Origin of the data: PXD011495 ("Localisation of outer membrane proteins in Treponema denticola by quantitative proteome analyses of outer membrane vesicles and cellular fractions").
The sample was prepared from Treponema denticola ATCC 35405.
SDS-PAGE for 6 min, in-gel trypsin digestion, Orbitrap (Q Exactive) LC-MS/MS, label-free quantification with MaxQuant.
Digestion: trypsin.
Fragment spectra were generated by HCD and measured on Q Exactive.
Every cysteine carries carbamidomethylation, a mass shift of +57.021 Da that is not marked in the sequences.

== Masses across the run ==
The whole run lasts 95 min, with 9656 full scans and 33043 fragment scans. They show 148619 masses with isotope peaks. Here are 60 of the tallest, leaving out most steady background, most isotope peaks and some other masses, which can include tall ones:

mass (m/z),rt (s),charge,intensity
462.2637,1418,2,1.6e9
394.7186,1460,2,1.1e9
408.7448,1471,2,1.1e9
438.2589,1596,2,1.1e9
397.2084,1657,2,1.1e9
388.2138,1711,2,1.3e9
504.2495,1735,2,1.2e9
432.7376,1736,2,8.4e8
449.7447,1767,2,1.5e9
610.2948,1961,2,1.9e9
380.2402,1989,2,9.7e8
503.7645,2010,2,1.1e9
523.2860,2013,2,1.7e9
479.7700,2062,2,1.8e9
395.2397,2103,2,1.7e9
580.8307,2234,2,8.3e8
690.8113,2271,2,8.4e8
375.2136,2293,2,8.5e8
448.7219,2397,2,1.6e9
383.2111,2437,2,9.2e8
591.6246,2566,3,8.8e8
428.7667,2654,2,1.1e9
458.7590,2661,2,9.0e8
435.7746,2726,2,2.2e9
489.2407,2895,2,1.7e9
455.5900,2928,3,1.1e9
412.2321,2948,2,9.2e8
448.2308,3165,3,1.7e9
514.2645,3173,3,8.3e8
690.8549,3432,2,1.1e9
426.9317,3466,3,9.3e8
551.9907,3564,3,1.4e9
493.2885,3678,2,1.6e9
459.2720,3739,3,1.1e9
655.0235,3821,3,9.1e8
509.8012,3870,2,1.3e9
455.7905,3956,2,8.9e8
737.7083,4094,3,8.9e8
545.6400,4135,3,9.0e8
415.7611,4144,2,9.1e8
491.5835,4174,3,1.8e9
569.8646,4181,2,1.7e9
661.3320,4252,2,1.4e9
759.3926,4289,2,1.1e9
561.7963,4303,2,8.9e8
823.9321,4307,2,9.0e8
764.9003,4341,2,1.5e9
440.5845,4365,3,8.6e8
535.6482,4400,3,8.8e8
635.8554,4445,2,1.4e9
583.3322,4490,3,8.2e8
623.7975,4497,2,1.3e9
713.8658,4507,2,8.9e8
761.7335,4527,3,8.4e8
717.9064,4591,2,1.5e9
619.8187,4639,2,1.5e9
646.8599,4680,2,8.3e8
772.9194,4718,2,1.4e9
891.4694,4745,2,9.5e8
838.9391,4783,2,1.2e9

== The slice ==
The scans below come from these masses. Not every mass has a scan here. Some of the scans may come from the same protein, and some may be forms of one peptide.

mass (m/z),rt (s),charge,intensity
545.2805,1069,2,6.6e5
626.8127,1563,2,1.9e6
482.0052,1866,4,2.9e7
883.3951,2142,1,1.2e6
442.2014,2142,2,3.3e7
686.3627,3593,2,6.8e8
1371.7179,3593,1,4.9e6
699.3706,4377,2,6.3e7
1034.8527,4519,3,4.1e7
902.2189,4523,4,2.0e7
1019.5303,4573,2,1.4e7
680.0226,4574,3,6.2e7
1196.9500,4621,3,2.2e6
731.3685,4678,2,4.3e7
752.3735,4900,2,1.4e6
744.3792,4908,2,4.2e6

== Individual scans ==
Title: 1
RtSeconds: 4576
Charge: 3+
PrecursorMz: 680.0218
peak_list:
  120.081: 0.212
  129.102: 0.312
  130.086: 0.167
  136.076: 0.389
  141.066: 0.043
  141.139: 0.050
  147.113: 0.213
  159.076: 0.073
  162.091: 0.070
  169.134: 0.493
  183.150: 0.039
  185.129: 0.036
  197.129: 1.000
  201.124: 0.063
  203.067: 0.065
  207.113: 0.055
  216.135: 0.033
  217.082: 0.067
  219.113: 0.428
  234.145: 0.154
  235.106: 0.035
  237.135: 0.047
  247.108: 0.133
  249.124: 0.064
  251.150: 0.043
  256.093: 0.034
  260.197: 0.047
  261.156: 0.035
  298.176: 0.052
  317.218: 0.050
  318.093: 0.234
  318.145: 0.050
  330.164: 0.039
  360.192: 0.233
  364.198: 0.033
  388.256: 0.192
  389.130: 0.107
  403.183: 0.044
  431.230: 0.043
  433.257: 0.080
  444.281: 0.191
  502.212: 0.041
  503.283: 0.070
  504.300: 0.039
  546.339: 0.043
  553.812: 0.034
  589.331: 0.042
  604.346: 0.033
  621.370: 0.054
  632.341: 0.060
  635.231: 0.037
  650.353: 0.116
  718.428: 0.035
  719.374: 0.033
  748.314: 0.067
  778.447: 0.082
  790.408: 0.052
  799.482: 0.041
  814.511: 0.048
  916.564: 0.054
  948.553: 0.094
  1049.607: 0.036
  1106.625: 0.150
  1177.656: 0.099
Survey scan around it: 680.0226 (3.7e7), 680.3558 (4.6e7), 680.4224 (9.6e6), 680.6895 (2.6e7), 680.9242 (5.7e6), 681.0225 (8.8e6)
Rank 1: [Delta:H(2)C(2)]-LGYASDDLAGTGLKFDAGLK (strong, 90%)
Peak labels:
b2: 197.13
a2: 169.13
immonium Y: 136.08
y1-H2O: 129.10
SDD internal: 318.09
b3: 360.19
y1: 147.11
immonium F: 120.08
y4: 388.26
y1-NH3: 130.09
y11: 1106.63
y6: 650.35
ASDD internal: 389.13
y12: 1177.66
y9: 948.55
y7: 778.45
AS internal: 159.08
y5: 503.28
b7: 748.31
SD internal: 203.07
y6-H2O: 632.34
YA-CO internal: 207.11
y3: 317.22
y2: 260.20
b4: 431.23
AS-H2O internal: 141.07
y12^2+: 589.33
LA internal: 185.13
y10: 1049.61
YA internal: 235.11
y11^2+: 553.81

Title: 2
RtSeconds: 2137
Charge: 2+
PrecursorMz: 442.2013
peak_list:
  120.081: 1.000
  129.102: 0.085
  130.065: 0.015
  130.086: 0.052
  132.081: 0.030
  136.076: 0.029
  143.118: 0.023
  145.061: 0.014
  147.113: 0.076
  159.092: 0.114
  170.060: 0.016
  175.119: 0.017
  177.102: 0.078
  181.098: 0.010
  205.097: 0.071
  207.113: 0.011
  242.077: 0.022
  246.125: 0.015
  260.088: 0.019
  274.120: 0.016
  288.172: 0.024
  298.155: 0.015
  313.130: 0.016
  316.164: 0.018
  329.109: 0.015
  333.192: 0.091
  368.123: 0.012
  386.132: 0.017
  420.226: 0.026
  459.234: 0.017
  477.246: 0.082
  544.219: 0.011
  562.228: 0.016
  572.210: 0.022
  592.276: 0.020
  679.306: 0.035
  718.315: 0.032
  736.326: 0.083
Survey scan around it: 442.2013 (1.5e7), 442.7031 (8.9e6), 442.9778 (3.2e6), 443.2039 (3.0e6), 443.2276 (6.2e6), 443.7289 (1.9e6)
Rank 1: FGSN[Deamidated]GSWK (very strong, 99%)
Peak labels:
immonium F: 120.08
immonium W: 159.09
y2: 333.19
y1-H2O: 129.10
y7: 736.33
y4: 477.25
a2: 177.10
y1: 147.11
b2: 205.10
y1-NH3: 130.09
y6: 679.31
y7-H2O: 718.32
y3: 420.23
GSN[Deamidated]-H2O internal: 242.08
y5: 592.28
GSN[Deamidated] internal: 260.09
y2-NH3: 316.16
y4-H2O: 459.23
b3-H2O: 274.12
GS internal: 145.06

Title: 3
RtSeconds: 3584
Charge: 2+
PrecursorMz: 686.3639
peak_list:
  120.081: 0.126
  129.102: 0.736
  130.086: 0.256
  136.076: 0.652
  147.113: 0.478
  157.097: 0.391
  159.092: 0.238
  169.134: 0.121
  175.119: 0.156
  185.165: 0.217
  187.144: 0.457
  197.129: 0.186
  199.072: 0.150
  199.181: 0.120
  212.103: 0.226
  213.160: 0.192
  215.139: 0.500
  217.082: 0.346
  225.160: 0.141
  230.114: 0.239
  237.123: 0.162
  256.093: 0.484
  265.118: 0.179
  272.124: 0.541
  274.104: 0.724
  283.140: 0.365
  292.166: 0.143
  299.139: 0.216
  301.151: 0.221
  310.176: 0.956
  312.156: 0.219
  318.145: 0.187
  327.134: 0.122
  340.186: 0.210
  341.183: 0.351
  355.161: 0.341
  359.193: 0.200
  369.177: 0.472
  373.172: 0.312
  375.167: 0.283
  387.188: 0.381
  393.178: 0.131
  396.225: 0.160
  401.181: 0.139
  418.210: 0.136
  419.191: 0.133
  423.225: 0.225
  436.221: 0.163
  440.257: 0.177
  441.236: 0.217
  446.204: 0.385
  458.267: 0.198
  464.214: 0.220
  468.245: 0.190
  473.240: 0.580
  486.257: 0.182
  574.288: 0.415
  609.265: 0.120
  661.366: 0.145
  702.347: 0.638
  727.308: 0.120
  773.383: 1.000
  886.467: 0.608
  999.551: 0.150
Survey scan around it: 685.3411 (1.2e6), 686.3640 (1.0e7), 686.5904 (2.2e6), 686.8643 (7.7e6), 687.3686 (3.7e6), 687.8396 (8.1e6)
Rank 1: VGDTLIAGATYYK (very strong, 99%)
Peak labels:
y7: 773.38
y2: 310.18
a2: 129.10
GDT internal: 274.10
immonium Y: 136.08
y6: 702.35
y8: 886.47
y3: 473.24
b3: 272.12
TL internal: 215.14
GDT-H2O internal: 256.09
y1: 147.11
TL-CO internal: 187.14
y4: 574.29
b2: 157.10
GDTL internal: 387.19
DT internal: 217.08
b4-H2O: 355.16
b4: 373.17
y1-NH3: 130.09
GAT internal: 230.11
GAT-H2O internal: 212.10
AGAT internal: 301.15
YY-CO internal: 299.14
b5-H2O: 468.25
TL-H2O internal: 197.13
b5: 486.26
TY internal: 265.12
TY-CO internal: 237.12
y9: 999.55
DT-H2O internal: 199.07
y2-H2O: 292.17
GATY internal: 393.18
YY internal: 327.13

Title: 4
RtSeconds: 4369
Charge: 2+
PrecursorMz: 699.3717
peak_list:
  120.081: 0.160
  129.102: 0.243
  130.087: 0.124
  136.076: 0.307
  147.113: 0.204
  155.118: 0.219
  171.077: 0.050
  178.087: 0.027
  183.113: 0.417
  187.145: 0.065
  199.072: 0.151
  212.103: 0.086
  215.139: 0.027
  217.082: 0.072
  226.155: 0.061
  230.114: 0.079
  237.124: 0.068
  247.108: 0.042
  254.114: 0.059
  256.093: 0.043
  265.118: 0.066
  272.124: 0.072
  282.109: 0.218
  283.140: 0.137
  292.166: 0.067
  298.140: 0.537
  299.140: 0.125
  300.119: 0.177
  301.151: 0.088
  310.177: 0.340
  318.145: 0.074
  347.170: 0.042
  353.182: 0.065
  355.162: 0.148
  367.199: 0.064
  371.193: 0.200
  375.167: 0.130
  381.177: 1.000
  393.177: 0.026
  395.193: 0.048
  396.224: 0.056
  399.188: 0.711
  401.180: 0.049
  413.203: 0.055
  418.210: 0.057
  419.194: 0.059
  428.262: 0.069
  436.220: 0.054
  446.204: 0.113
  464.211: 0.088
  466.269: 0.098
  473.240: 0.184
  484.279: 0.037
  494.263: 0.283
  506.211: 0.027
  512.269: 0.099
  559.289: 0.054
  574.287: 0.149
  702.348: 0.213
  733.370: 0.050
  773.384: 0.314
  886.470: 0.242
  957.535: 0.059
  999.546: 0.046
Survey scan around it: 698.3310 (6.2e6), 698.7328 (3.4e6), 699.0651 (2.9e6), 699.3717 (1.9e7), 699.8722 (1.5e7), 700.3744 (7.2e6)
Compared with scan 3, this peptide measures about 26.02 Da heavier. Shared peaks include scan 3's y1, y2, y3, y4, y6, y7, y8 and y9. Shifted by that mass: scan 3's b2 to 183.11, b3 to 298.14, b4 to 399.19, b5 to 512.27.
Rank 1: [Delta:H(2)C(2)]-VGDTLIAGATYYK (strong, 90%)
Peak labels:
b4-H2O: 381.18
b4: 399.19
b3: 298.14
b2: 183.11
y2: 310.18
y7: 773.38
immonium Y: 136.08
b5-H2O: 494.26
y1-H2O: 129.10
y8: 886.47
a2: 155.12
y6: 702.35
y1: 147.11
a4: 371.19
y3: 473.24
DT-H2O internal: 199.07
y4: 574.29
y1-NH3: 130.09
b5: 512.27
AGAT internal: 301.15
GAT-H2O internal: 212.10
GAT internal: 230.11
DT internal: 217.08
TY-CO internal: 237.12
y2-H2O: 292.17
TY internal: 265.12
TL-CO internal: 187.15
y9: 999.55
TY-H2O internal: 247.11
a5: 484.28
TL internal: 215.14
GATY internal: 393.18

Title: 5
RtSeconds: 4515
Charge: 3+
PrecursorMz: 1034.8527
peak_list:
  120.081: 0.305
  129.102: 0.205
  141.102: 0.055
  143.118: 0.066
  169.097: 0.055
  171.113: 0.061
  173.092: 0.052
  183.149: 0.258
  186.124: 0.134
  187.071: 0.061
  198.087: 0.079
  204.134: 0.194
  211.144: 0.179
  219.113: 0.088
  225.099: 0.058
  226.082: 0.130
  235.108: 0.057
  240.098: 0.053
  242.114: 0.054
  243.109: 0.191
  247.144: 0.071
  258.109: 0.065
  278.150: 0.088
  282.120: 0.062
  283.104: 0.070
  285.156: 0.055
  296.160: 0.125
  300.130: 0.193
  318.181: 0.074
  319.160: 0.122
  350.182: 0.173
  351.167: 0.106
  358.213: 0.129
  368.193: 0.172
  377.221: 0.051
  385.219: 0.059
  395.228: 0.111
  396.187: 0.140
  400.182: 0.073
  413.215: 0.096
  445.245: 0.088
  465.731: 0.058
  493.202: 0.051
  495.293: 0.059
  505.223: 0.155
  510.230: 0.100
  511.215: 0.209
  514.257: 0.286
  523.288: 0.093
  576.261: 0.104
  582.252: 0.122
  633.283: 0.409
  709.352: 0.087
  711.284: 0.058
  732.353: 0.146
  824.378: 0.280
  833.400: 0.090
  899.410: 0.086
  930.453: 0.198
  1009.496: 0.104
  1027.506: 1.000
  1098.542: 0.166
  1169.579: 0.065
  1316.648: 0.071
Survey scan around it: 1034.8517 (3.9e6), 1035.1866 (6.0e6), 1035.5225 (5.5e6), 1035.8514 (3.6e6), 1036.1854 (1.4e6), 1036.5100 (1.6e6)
Rank 1: QNGIDAEGKPIFSSTAAVFAAPPTVGAGEDGK (strong, 90%)
Peak labels:
y11: 1027.51
y7: 633.28
immonium F: 120.08
y11^2+: 514.26
PI-CO internal: 183.15
b5-NH3: 511.22
y1-H2O: 129.10
y10: 930.45
y2: 204.13
b3: 300.13
b2: 243.11
PI internal: 211.14
y12: 1098.54
y5: 505.22
y8: 732.35
b4-NH3: 396.19
y2-H2O: 186.12
b2-NH3: 226.08
PIF internal: 358.21
PPT internal: 296.16
y3: 319.16
b6-NH3: 582.25
PPTV internal: 395.23
y6: 576.26
y11-H2O: 1009.50
b5-H2O: 510.23
b4: 413.22
PPTVGA internal: 523.29
y9: 833.40
FA internal: 219.11
PIFS internal: 445.25
PPT-H2O internal: 278.15
AVF internal: 318.18
NGID internal: 400.18
VF internal: 247.14
y14: 1316.65
b3-NH3: 283.10
GI-CO internal: 143.12
y13: 1169.58
AEG internal: 258.11
b3-H2O: 282.12
GI internal: 171.11
DA internal: 187.07
a4: 385.22
b2-H2O: 225.10
y10^2+: 465.73
FS internal: 235.11
NGI internal: 285.16
AP internal: 169.10
AP-CO internal: 141.10
AEG-H2O internal: 240.10
TA internal: 173.09

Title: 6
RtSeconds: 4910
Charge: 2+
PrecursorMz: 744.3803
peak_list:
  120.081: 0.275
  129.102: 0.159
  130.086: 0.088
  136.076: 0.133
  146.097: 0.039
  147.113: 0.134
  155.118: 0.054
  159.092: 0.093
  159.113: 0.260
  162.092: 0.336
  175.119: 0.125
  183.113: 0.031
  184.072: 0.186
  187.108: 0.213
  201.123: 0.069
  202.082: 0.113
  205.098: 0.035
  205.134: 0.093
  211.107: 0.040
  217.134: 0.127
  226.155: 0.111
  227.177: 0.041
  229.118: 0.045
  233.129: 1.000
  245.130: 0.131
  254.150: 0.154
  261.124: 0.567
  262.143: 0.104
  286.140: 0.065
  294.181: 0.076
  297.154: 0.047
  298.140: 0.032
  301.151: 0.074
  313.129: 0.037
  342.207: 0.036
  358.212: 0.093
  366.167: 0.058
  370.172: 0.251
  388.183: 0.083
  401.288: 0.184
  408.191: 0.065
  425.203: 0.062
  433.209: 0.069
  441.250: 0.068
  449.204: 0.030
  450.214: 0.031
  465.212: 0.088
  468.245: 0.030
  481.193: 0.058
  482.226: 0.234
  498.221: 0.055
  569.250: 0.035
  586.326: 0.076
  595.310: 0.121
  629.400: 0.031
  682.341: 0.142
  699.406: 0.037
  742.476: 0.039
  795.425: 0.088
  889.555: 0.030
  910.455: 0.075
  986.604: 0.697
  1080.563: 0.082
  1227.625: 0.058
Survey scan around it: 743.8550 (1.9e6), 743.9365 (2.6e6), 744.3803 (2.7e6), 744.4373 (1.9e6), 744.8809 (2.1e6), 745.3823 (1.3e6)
Rank 1: [Delta:H(2)C(2)]-YAFGLDLSLGYDK (strong, 85%)
Peak labels:
a2: 233.13
b2: 261.12
a1: 162.09
immonium F: 120.08
y4: 482.23
y1-H2O: 129.10
y6: 682.34
y1: 147.11
immonium Y: 136.08
y5: 595.31
y2: 262.14
y1-NH3: 130.09
b4: 465.21
y7: 795.43
y10: 1080.56
y8: 910.46
LS internal: 201.12
FGLD internal: 433.21
b3: 408.19
GLD internal: 286.14
y3: 425.20
y11: 1227.63
LD internal: 229.12
FG internal: 205.10
LS-H2O internal: 183.11
LGYD internal: 449.20

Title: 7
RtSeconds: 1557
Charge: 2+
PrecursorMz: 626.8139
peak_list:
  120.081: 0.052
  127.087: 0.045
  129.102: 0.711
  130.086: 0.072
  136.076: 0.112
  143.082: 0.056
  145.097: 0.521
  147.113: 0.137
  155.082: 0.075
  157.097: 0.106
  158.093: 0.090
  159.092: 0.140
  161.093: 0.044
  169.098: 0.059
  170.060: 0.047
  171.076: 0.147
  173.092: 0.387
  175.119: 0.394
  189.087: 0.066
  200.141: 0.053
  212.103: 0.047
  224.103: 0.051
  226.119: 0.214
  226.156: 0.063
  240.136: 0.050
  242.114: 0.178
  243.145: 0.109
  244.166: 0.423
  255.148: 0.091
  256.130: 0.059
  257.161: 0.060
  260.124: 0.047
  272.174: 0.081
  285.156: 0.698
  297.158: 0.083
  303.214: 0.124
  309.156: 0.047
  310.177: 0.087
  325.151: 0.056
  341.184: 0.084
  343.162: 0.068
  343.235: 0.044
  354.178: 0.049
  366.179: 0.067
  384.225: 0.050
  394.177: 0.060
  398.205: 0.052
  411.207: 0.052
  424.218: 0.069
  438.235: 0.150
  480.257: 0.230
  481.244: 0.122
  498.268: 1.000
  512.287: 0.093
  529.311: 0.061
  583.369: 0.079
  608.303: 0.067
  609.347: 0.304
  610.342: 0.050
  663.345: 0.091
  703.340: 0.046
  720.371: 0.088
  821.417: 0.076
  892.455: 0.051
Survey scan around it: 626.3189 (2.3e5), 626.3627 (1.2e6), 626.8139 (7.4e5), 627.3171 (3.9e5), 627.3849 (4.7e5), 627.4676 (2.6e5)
Rank 1: TASTATGPAANKY (very strong, 99%)
Peak labels:
a2: 145.10
b2: 173.09
GPA internal: 226.12
b3-H2O: 242.11
immonium Y: 136.08
y6: 663.35
y7: 720.37
y2: 310.18
GPAA internal: 297.16
y8: 821.42
b2-H2O: 155.08
y3: 424.22
b4-H2O: 343.16
TGP internal: 256.13
y8^2+: 411.21
y9: 892.46
PAA internal: 240.14
PAAN internal: 354.18
b3: 260.12
y7-NH3: 703.34

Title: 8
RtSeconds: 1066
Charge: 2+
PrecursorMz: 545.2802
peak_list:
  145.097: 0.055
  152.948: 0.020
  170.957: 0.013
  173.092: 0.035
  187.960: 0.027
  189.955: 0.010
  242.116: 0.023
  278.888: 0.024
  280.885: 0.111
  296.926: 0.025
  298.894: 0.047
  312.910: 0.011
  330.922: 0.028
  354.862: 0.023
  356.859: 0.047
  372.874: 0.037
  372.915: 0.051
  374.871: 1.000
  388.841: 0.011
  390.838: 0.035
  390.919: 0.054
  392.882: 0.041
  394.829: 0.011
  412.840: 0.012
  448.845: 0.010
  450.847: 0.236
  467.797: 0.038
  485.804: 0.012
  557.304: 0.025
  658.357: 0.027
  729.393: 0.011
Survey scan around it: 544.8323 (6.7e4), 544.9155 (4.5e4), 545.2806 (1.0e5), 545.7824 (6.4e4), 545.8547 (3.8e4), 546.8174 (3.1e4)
Compared with scan 7, the neutral mass is about 163.07 Da lighter. The peaks in common include scan 7's b2. Shifted by that mass: that scan's y7 to 557.30 (y6 here), y8 to 658.36 (y7 here), y9 to 729.39 (y8 here).
Rank 1: TASTATGPAANK (strong, 90%)
Peak labels:
a2: 145.10
b2: 173.09
y7: 658.36
y6: 557.30
b3-H2O: 242.12
y8: 729.39

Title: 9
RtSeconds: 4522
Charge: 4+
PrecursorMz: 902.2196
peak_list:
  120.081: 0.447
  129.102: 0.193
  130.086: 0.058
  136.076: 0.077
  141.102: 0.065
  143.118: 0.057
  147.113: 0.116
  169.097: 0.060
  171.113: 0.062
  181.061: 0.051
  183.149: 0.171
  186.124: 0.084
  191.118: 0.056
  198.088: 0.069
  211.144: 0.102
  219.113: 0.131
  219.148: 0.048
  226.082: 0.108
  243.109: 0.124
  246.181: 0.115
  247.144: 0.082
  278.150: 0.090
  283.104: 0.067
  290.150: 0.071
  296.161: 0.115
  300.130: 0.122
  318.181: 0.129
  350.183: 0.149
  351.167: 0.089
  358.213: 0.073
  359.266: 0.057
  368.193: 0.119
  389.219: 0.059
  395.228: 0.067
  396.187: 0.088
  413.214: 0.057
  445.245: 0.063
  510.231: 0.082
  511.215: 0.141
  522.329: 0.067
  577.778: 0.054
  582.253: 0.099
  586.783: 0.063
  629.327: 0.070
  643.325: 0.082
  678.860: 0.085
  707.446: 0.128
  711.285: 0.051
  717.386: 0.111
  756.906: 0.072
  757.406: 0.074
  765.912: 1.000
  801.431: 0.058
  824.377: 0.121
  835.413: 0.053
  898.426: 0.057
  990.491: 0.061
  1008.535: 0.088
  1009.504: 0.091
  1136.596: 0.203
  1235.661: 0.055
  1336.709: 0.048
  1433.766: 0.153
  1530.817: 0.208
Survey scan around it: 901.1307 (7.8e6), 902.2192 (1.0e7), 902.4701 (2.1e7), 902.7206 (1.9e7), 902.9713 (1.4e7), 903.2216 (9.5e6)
Against scan 5, this peptide measures about 503.31 Da heavier. Recurring here: that scan's b2, b3 and b4. Shifted by that mass: that scan's y2 to 707.45 (y6 here), y5 to 1008.54 (y9 here), y7 to 1136.60 (y11 here), y8 to 1235.66 (y12 here), y9 to 1336.71 (y13 here).
Rank 1: QNGIDAEGKPIFSSTAAVFAAPPTVGAGEDGKYLVK (strong, 90%)
Peak labels:
y15^2+: 765.91
immonium F: 120.08
y15: 1530.82
y11: 1136.60
y1-H2O: 129.10
PI-CO internal: 183.15
y14: 1433.77
b5-NH3: 511.22
FA internal: 219.11
AVF internal: 318.18
y6: 707.45
b2: 243.11
b3: 300.13
y1: 147.11
PPT internal: 296.16
y2: 246.18
y14^2+: 717.39
b2-NH3: 226.08
PI internal: 211.14
b6-NH3: 582.25
PPT-H2O internal: 278.15
b4-NH3: 396.19
y9: 1008.54
GK internal: 186.12
VF internal: 247.14
b5-H2O: 510.23
immonium Y: 136.08
y15-NH3^2+: 757.41
PIF internal: 358.21
y15-H2O^2+: 756.91
FAA internal: 290.15
y4: 522.33
b3-NH3: 283.10
PPTV internal: 395.23
AP-CO internal: 141.10
PIFS internal: 445.25
GI internal: 171.11
AP internal: 169.10
AAVF internal: 389.22
y1-NH3: 130.09
y16^2+: 801.43
GI-CO internal: 143.12
y3: 359.27
b4: 413.21
FA-CO internal: 191.12
y12: 1235.66
b17-H2O^2+: 835.41
VF-CO internal: 219.15
y13: 1336.71

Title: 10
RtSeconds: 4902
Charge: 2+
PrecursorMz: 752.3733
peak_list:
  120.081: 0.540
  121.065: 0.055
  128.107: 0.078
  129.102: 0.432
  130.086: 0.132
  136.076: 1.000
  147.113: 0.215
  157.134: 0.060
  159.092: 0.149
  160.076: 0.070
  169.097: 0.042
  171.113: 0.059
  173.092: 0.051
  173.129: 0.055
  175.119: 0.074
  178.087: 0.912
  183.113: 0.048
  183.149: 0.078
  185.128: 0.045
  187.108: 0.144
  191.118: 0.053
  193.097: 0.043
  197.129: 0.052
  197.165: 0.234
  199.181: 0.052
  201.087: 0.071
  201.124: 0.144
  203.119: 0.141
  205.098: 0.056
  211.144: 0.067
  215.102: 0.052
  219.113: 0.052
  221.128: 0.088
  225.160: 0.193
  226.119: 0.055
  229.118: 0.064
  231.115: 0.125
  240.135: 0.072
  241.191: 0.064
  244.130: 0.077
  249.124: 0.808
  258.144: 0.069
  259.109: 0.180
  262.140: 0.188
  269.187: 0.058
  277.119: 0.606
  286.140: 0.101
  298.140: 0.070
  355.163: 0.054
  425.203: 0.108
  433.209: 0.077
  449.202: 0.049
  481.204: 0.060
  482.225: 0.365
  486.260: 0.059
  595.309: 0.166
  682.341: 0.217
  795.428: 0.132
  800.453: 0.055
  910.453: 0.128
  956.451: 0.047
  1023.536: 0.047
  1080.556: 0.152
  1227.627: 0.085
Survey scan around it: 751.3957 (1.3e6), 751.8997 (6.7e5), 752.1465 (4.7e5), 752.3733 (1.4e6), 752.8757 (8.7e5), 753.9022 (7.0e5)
Compared with scan 6, this peptide measures about 15.99 Da heavier. The peaks in common include scan 6's y3, y4, y5, y6, y7, y8, y10 and y11. Moved by the same mass: that scan's b4 to 481.20.
Rank 1: [Acetyl]-YAFGLDLSLGYDK (strong, 85%)
Peak labels:
immonium Y: 136.08
a1: 178.09
a2: 249.12
b2: 277.12
immonium F: 120.08
y1-H2O: 129.10
y4: 482.23
y6: 682.34
y1: 147.11
y2: 262.14
b2-H2O: 259.11
y5: 595.31
y10: 1080.56
LS internal: 201.12
y7: 795.43
y1-NH3: 130.09
y8: 910.45
y3: 425.20
GLD internal: 286.14
y11: 1227.63
y2-H2O: 244.13
FGLD internal: 433.21
SLG-H2O internal: 240.14
SLG internal: 258.14
LD internal: 229.12
b4: 481.20
GL internal: 171.11
FG internal: 205.10
LS-CO internal: 173.13
AF-CO internal: 191.12
AF internal: 219.11
LGYD internal: 449.20
LS-H2O internal: 183.11
y9: 1023.54

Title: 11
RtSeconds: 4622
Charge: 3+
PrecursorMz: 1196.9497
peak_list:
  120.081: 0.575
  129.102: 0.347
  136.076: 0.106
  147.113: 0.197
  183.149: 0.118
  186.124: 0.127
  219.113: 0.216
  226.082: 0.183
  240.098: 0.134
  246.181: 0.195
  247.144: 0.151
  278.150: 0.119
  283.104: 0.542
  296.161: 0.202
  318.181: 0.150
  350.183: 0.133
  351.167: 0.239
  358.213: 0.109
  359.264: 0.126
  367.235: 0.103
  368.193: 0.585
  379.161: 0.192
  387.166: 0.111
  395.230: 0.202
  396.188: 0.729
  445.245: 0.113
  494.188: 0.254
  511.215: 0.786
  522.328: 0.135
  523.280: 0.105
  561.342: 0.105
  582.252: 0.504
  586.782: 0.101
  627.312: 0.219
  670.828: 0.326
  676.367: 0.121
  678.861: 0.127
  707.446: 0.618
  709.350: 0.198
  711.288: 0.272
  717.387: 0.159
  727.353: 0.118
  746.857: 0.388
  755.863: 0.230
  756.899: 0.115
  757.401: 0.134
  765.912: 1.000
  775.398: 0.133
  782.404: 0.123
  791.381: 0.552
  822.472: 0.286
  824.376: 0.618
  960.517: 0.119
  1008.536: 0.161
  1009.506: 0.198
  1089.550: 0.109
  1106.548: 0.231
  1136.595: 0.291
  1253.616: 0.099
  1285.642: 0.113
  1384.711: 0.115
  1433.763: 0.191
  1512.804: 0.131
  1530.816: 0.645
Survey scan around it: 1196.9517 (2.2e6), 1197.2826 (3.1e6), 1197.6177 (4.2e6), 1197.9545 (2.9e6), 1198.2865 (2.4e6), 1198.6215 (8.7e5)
Compared with scan 9, the neutral mass is about 17.02 Da lighter. The peaks in common include that scan's y4, y6, y9, y11, y14, y14^2+, y15 and y15^2+. Shifted by that mass: that scan's b2 to 226.08, b3 to 283.10, b4 to 396.19.
Rank 1: [Gln->pyro-Glu]-QNGIDAEGKPIFSSTAAVFAAPPTVGAGEDGKYLVK (very strong, 99%)
Peak labels:
y15^2+: 765.91
b5: 511.22
b4: 396.19
y15: 1530.82
y6: 707.45
a4: 368.19
immonium F: 120.08
b16-H2O^2+: 791.38
b3: 283.10
b6: 582.25
y1-H2O: 129.10
b13^2+: 670.83
y11: 1136.60
y7: 822.47
b7: 711.29
b5-NH3: 494.19
b11: 1106.55
b15-H2O^2+: 755.86
b12^2+: 627.31
FA internal: 219.11
PPT internal: 296.16
PPTV internal: 395.23
y1: 147.11
y2: 246.18
b4-NH3: 379.16
y14: 1433.76
b2: 226.08
y9: 1008.54
y14^2+: 717.39
VF internal: 247.14
AVF internal: 318.18
y4: 522.33
y15-NH3^2+: 757.40
y15-H2O: 1512.80
GK internal: 186.12
y3: 359.26
PPT-H2O internal: 278.15
y15-H2O^2+: 756.90
PIFS internal: 445.25
PIF internal: 358.21
immonium Y: 136.08
b12: 1253.62

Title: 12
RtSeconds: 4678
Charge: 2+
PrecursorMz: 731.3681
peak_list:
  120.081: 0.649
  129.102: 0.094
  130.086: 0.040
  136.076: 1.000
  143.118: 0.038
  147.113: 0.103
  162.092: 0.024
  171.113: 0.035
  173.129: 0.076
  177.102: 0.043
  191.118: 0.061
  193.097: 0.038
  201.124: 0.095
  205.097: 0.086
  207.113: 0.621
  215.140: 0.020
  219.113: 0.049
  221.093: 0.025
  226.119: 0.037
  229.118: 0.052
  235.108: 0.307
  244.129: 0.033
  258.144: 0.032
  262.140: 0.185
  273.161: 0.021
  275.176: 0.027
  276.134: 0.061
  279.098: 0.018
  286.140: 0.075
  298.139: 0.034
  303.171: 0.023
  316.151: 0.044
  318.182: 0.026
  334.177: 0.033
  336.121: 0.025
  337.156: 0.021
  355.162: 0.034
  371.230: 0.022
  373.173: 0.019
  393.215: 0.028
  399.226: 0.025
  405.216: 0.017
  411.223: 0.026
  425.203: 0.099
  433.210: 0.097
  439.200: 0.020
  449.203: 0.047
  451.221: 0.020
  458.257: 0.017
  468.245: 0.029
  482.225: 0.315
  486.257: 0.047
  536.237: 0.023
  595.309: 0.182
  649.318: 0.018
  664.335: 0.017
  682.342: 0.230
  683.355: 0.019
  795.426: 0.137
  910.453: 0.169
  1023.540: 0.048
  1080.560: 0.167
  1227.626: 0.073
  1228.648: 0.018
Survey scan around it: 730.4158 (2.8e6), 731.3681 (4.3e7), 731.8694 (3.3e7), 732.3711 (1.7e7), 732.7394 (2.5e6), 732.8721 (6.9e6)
Compared with scan 6, the neutral mass is about 26.02 Da lighter. Recurring here: scan 6's y3, y4, y5, y6, y7, y8, y10 and y11.
Rank 1: YAFGLDLSLGYDK (very strong, 99%)
Peak labels:
immonium Y: 136.08
immonium F: 120.08
a2: 207.11
y4: 482.23
b2: 235.11
y6: 682.34
y2: 262.14
y5: 595.31
y8: 910.45
y10: 1080.56
y7: 795.43
y1: 147.11
y3: 425.20
FGLD internal: 433.21
LS internal: 201.12
y1-H2O: 129.10
FG internal: 205.10
LS-CO internal: 173.13
GLD internal: 286.14
y11: 1227.63
AF-CO internal: 191.12
AFG internal: 276.13
LD internal: 229.12
AF internal: 219.11
y9: 1023.54
LGYD internal: 449.20
DLS internal: 316.15
FG-CO internal: 177.10
y1-NH3: 130.09
GL-CO internal: 143.12
GY-CO internal: 193.10
GL internal: 171.11
DLS-H2O internal: 298.14
LGY internal: 334.18
y2-H2O: 244.13
SLG internal: 258.14
FGL internal: 318.18
GYD internal: 336.12
GLDL internal: 399.23
GY internal: 221.09
LSLG internal: 371.23
b4: 439.20
YD internal: 279.10
y6-H2O: 664.34

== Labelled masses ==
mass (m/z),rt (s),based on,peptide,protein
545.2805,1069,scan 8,TASTATGPAANK,Major outer sheath protein (F7IWF6)
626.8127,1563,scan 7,TASTATGPAANKY,Major outer sheath protein (F7IWF6)
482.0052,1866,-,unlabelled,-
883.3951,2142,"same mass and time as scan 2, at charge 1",FGSN[Deamidated]GSWK,Major outer sheath protein (F7IWF6)
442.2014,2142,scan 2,FGSN[Deamidated]GSWK,Major outer sheath protein (F7IWF6)
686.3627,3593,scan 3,VGDTLIAGATYYK,Major outer sheath protein (F7IWF6)
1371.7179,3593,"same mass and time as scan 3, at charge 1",VGDTLIAGATYYK,Major outer sheath protein (F7IWF6)
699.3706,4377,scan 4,[Delta:H(2)C(2)]-VGDTLIAGATYYK,Major outer sheath protein (F7IWF6)
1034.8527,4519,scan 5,QNGIDAEGKPIFSSTAAVFAAPPTVGAGEDGK,Major outer sheath protein (F7IWF6)
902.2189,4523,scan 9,QNGIDAEGKPIFSSTAAVFAAPPTVGAGEDGKYLVK,Major outer sheath protein (F7IWF6)
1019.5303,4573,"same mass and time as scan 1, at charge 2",[Delta:H(2)C(2)]-LGYASDDLAGTGLKFDAGLK,Major outer sheath protein (F7IWF6)
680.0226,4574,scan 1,[Delta:H(2)C(2)]-LGYASDDLAGTGLKFDAGLK,Major outer sheath protein (F7IWF6)
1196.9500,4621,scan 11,[Gln->pyro-Glu]-QNGIDAEGKPIFSSTAAVFAAPPTVGAGEDGKYLVK,Major outer sheath protein (F7IWF6)
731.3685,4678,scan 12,YAFGLDLSLGYDK,Major outer sheath protein (F7IWF6)
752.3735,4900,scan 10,[Acetyl]-YAFGLDLSLGYDK,Major outer sheath protein (F7IWF6)
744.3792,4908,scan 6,[Delta:H(2)C(2)]-YAFGLDLSLGYDK,Major outer sheath protein (F7IWF6)

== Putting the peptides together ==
- Scans 1, 2, 3, 4, 5, 6, 7, 8, 9, 10, 11 and 12: 8 peptides of Major outer sheath protein (TDE_0405, F7IWF6). These scans cover residues 171-198 and 215-288 of its 543 residues.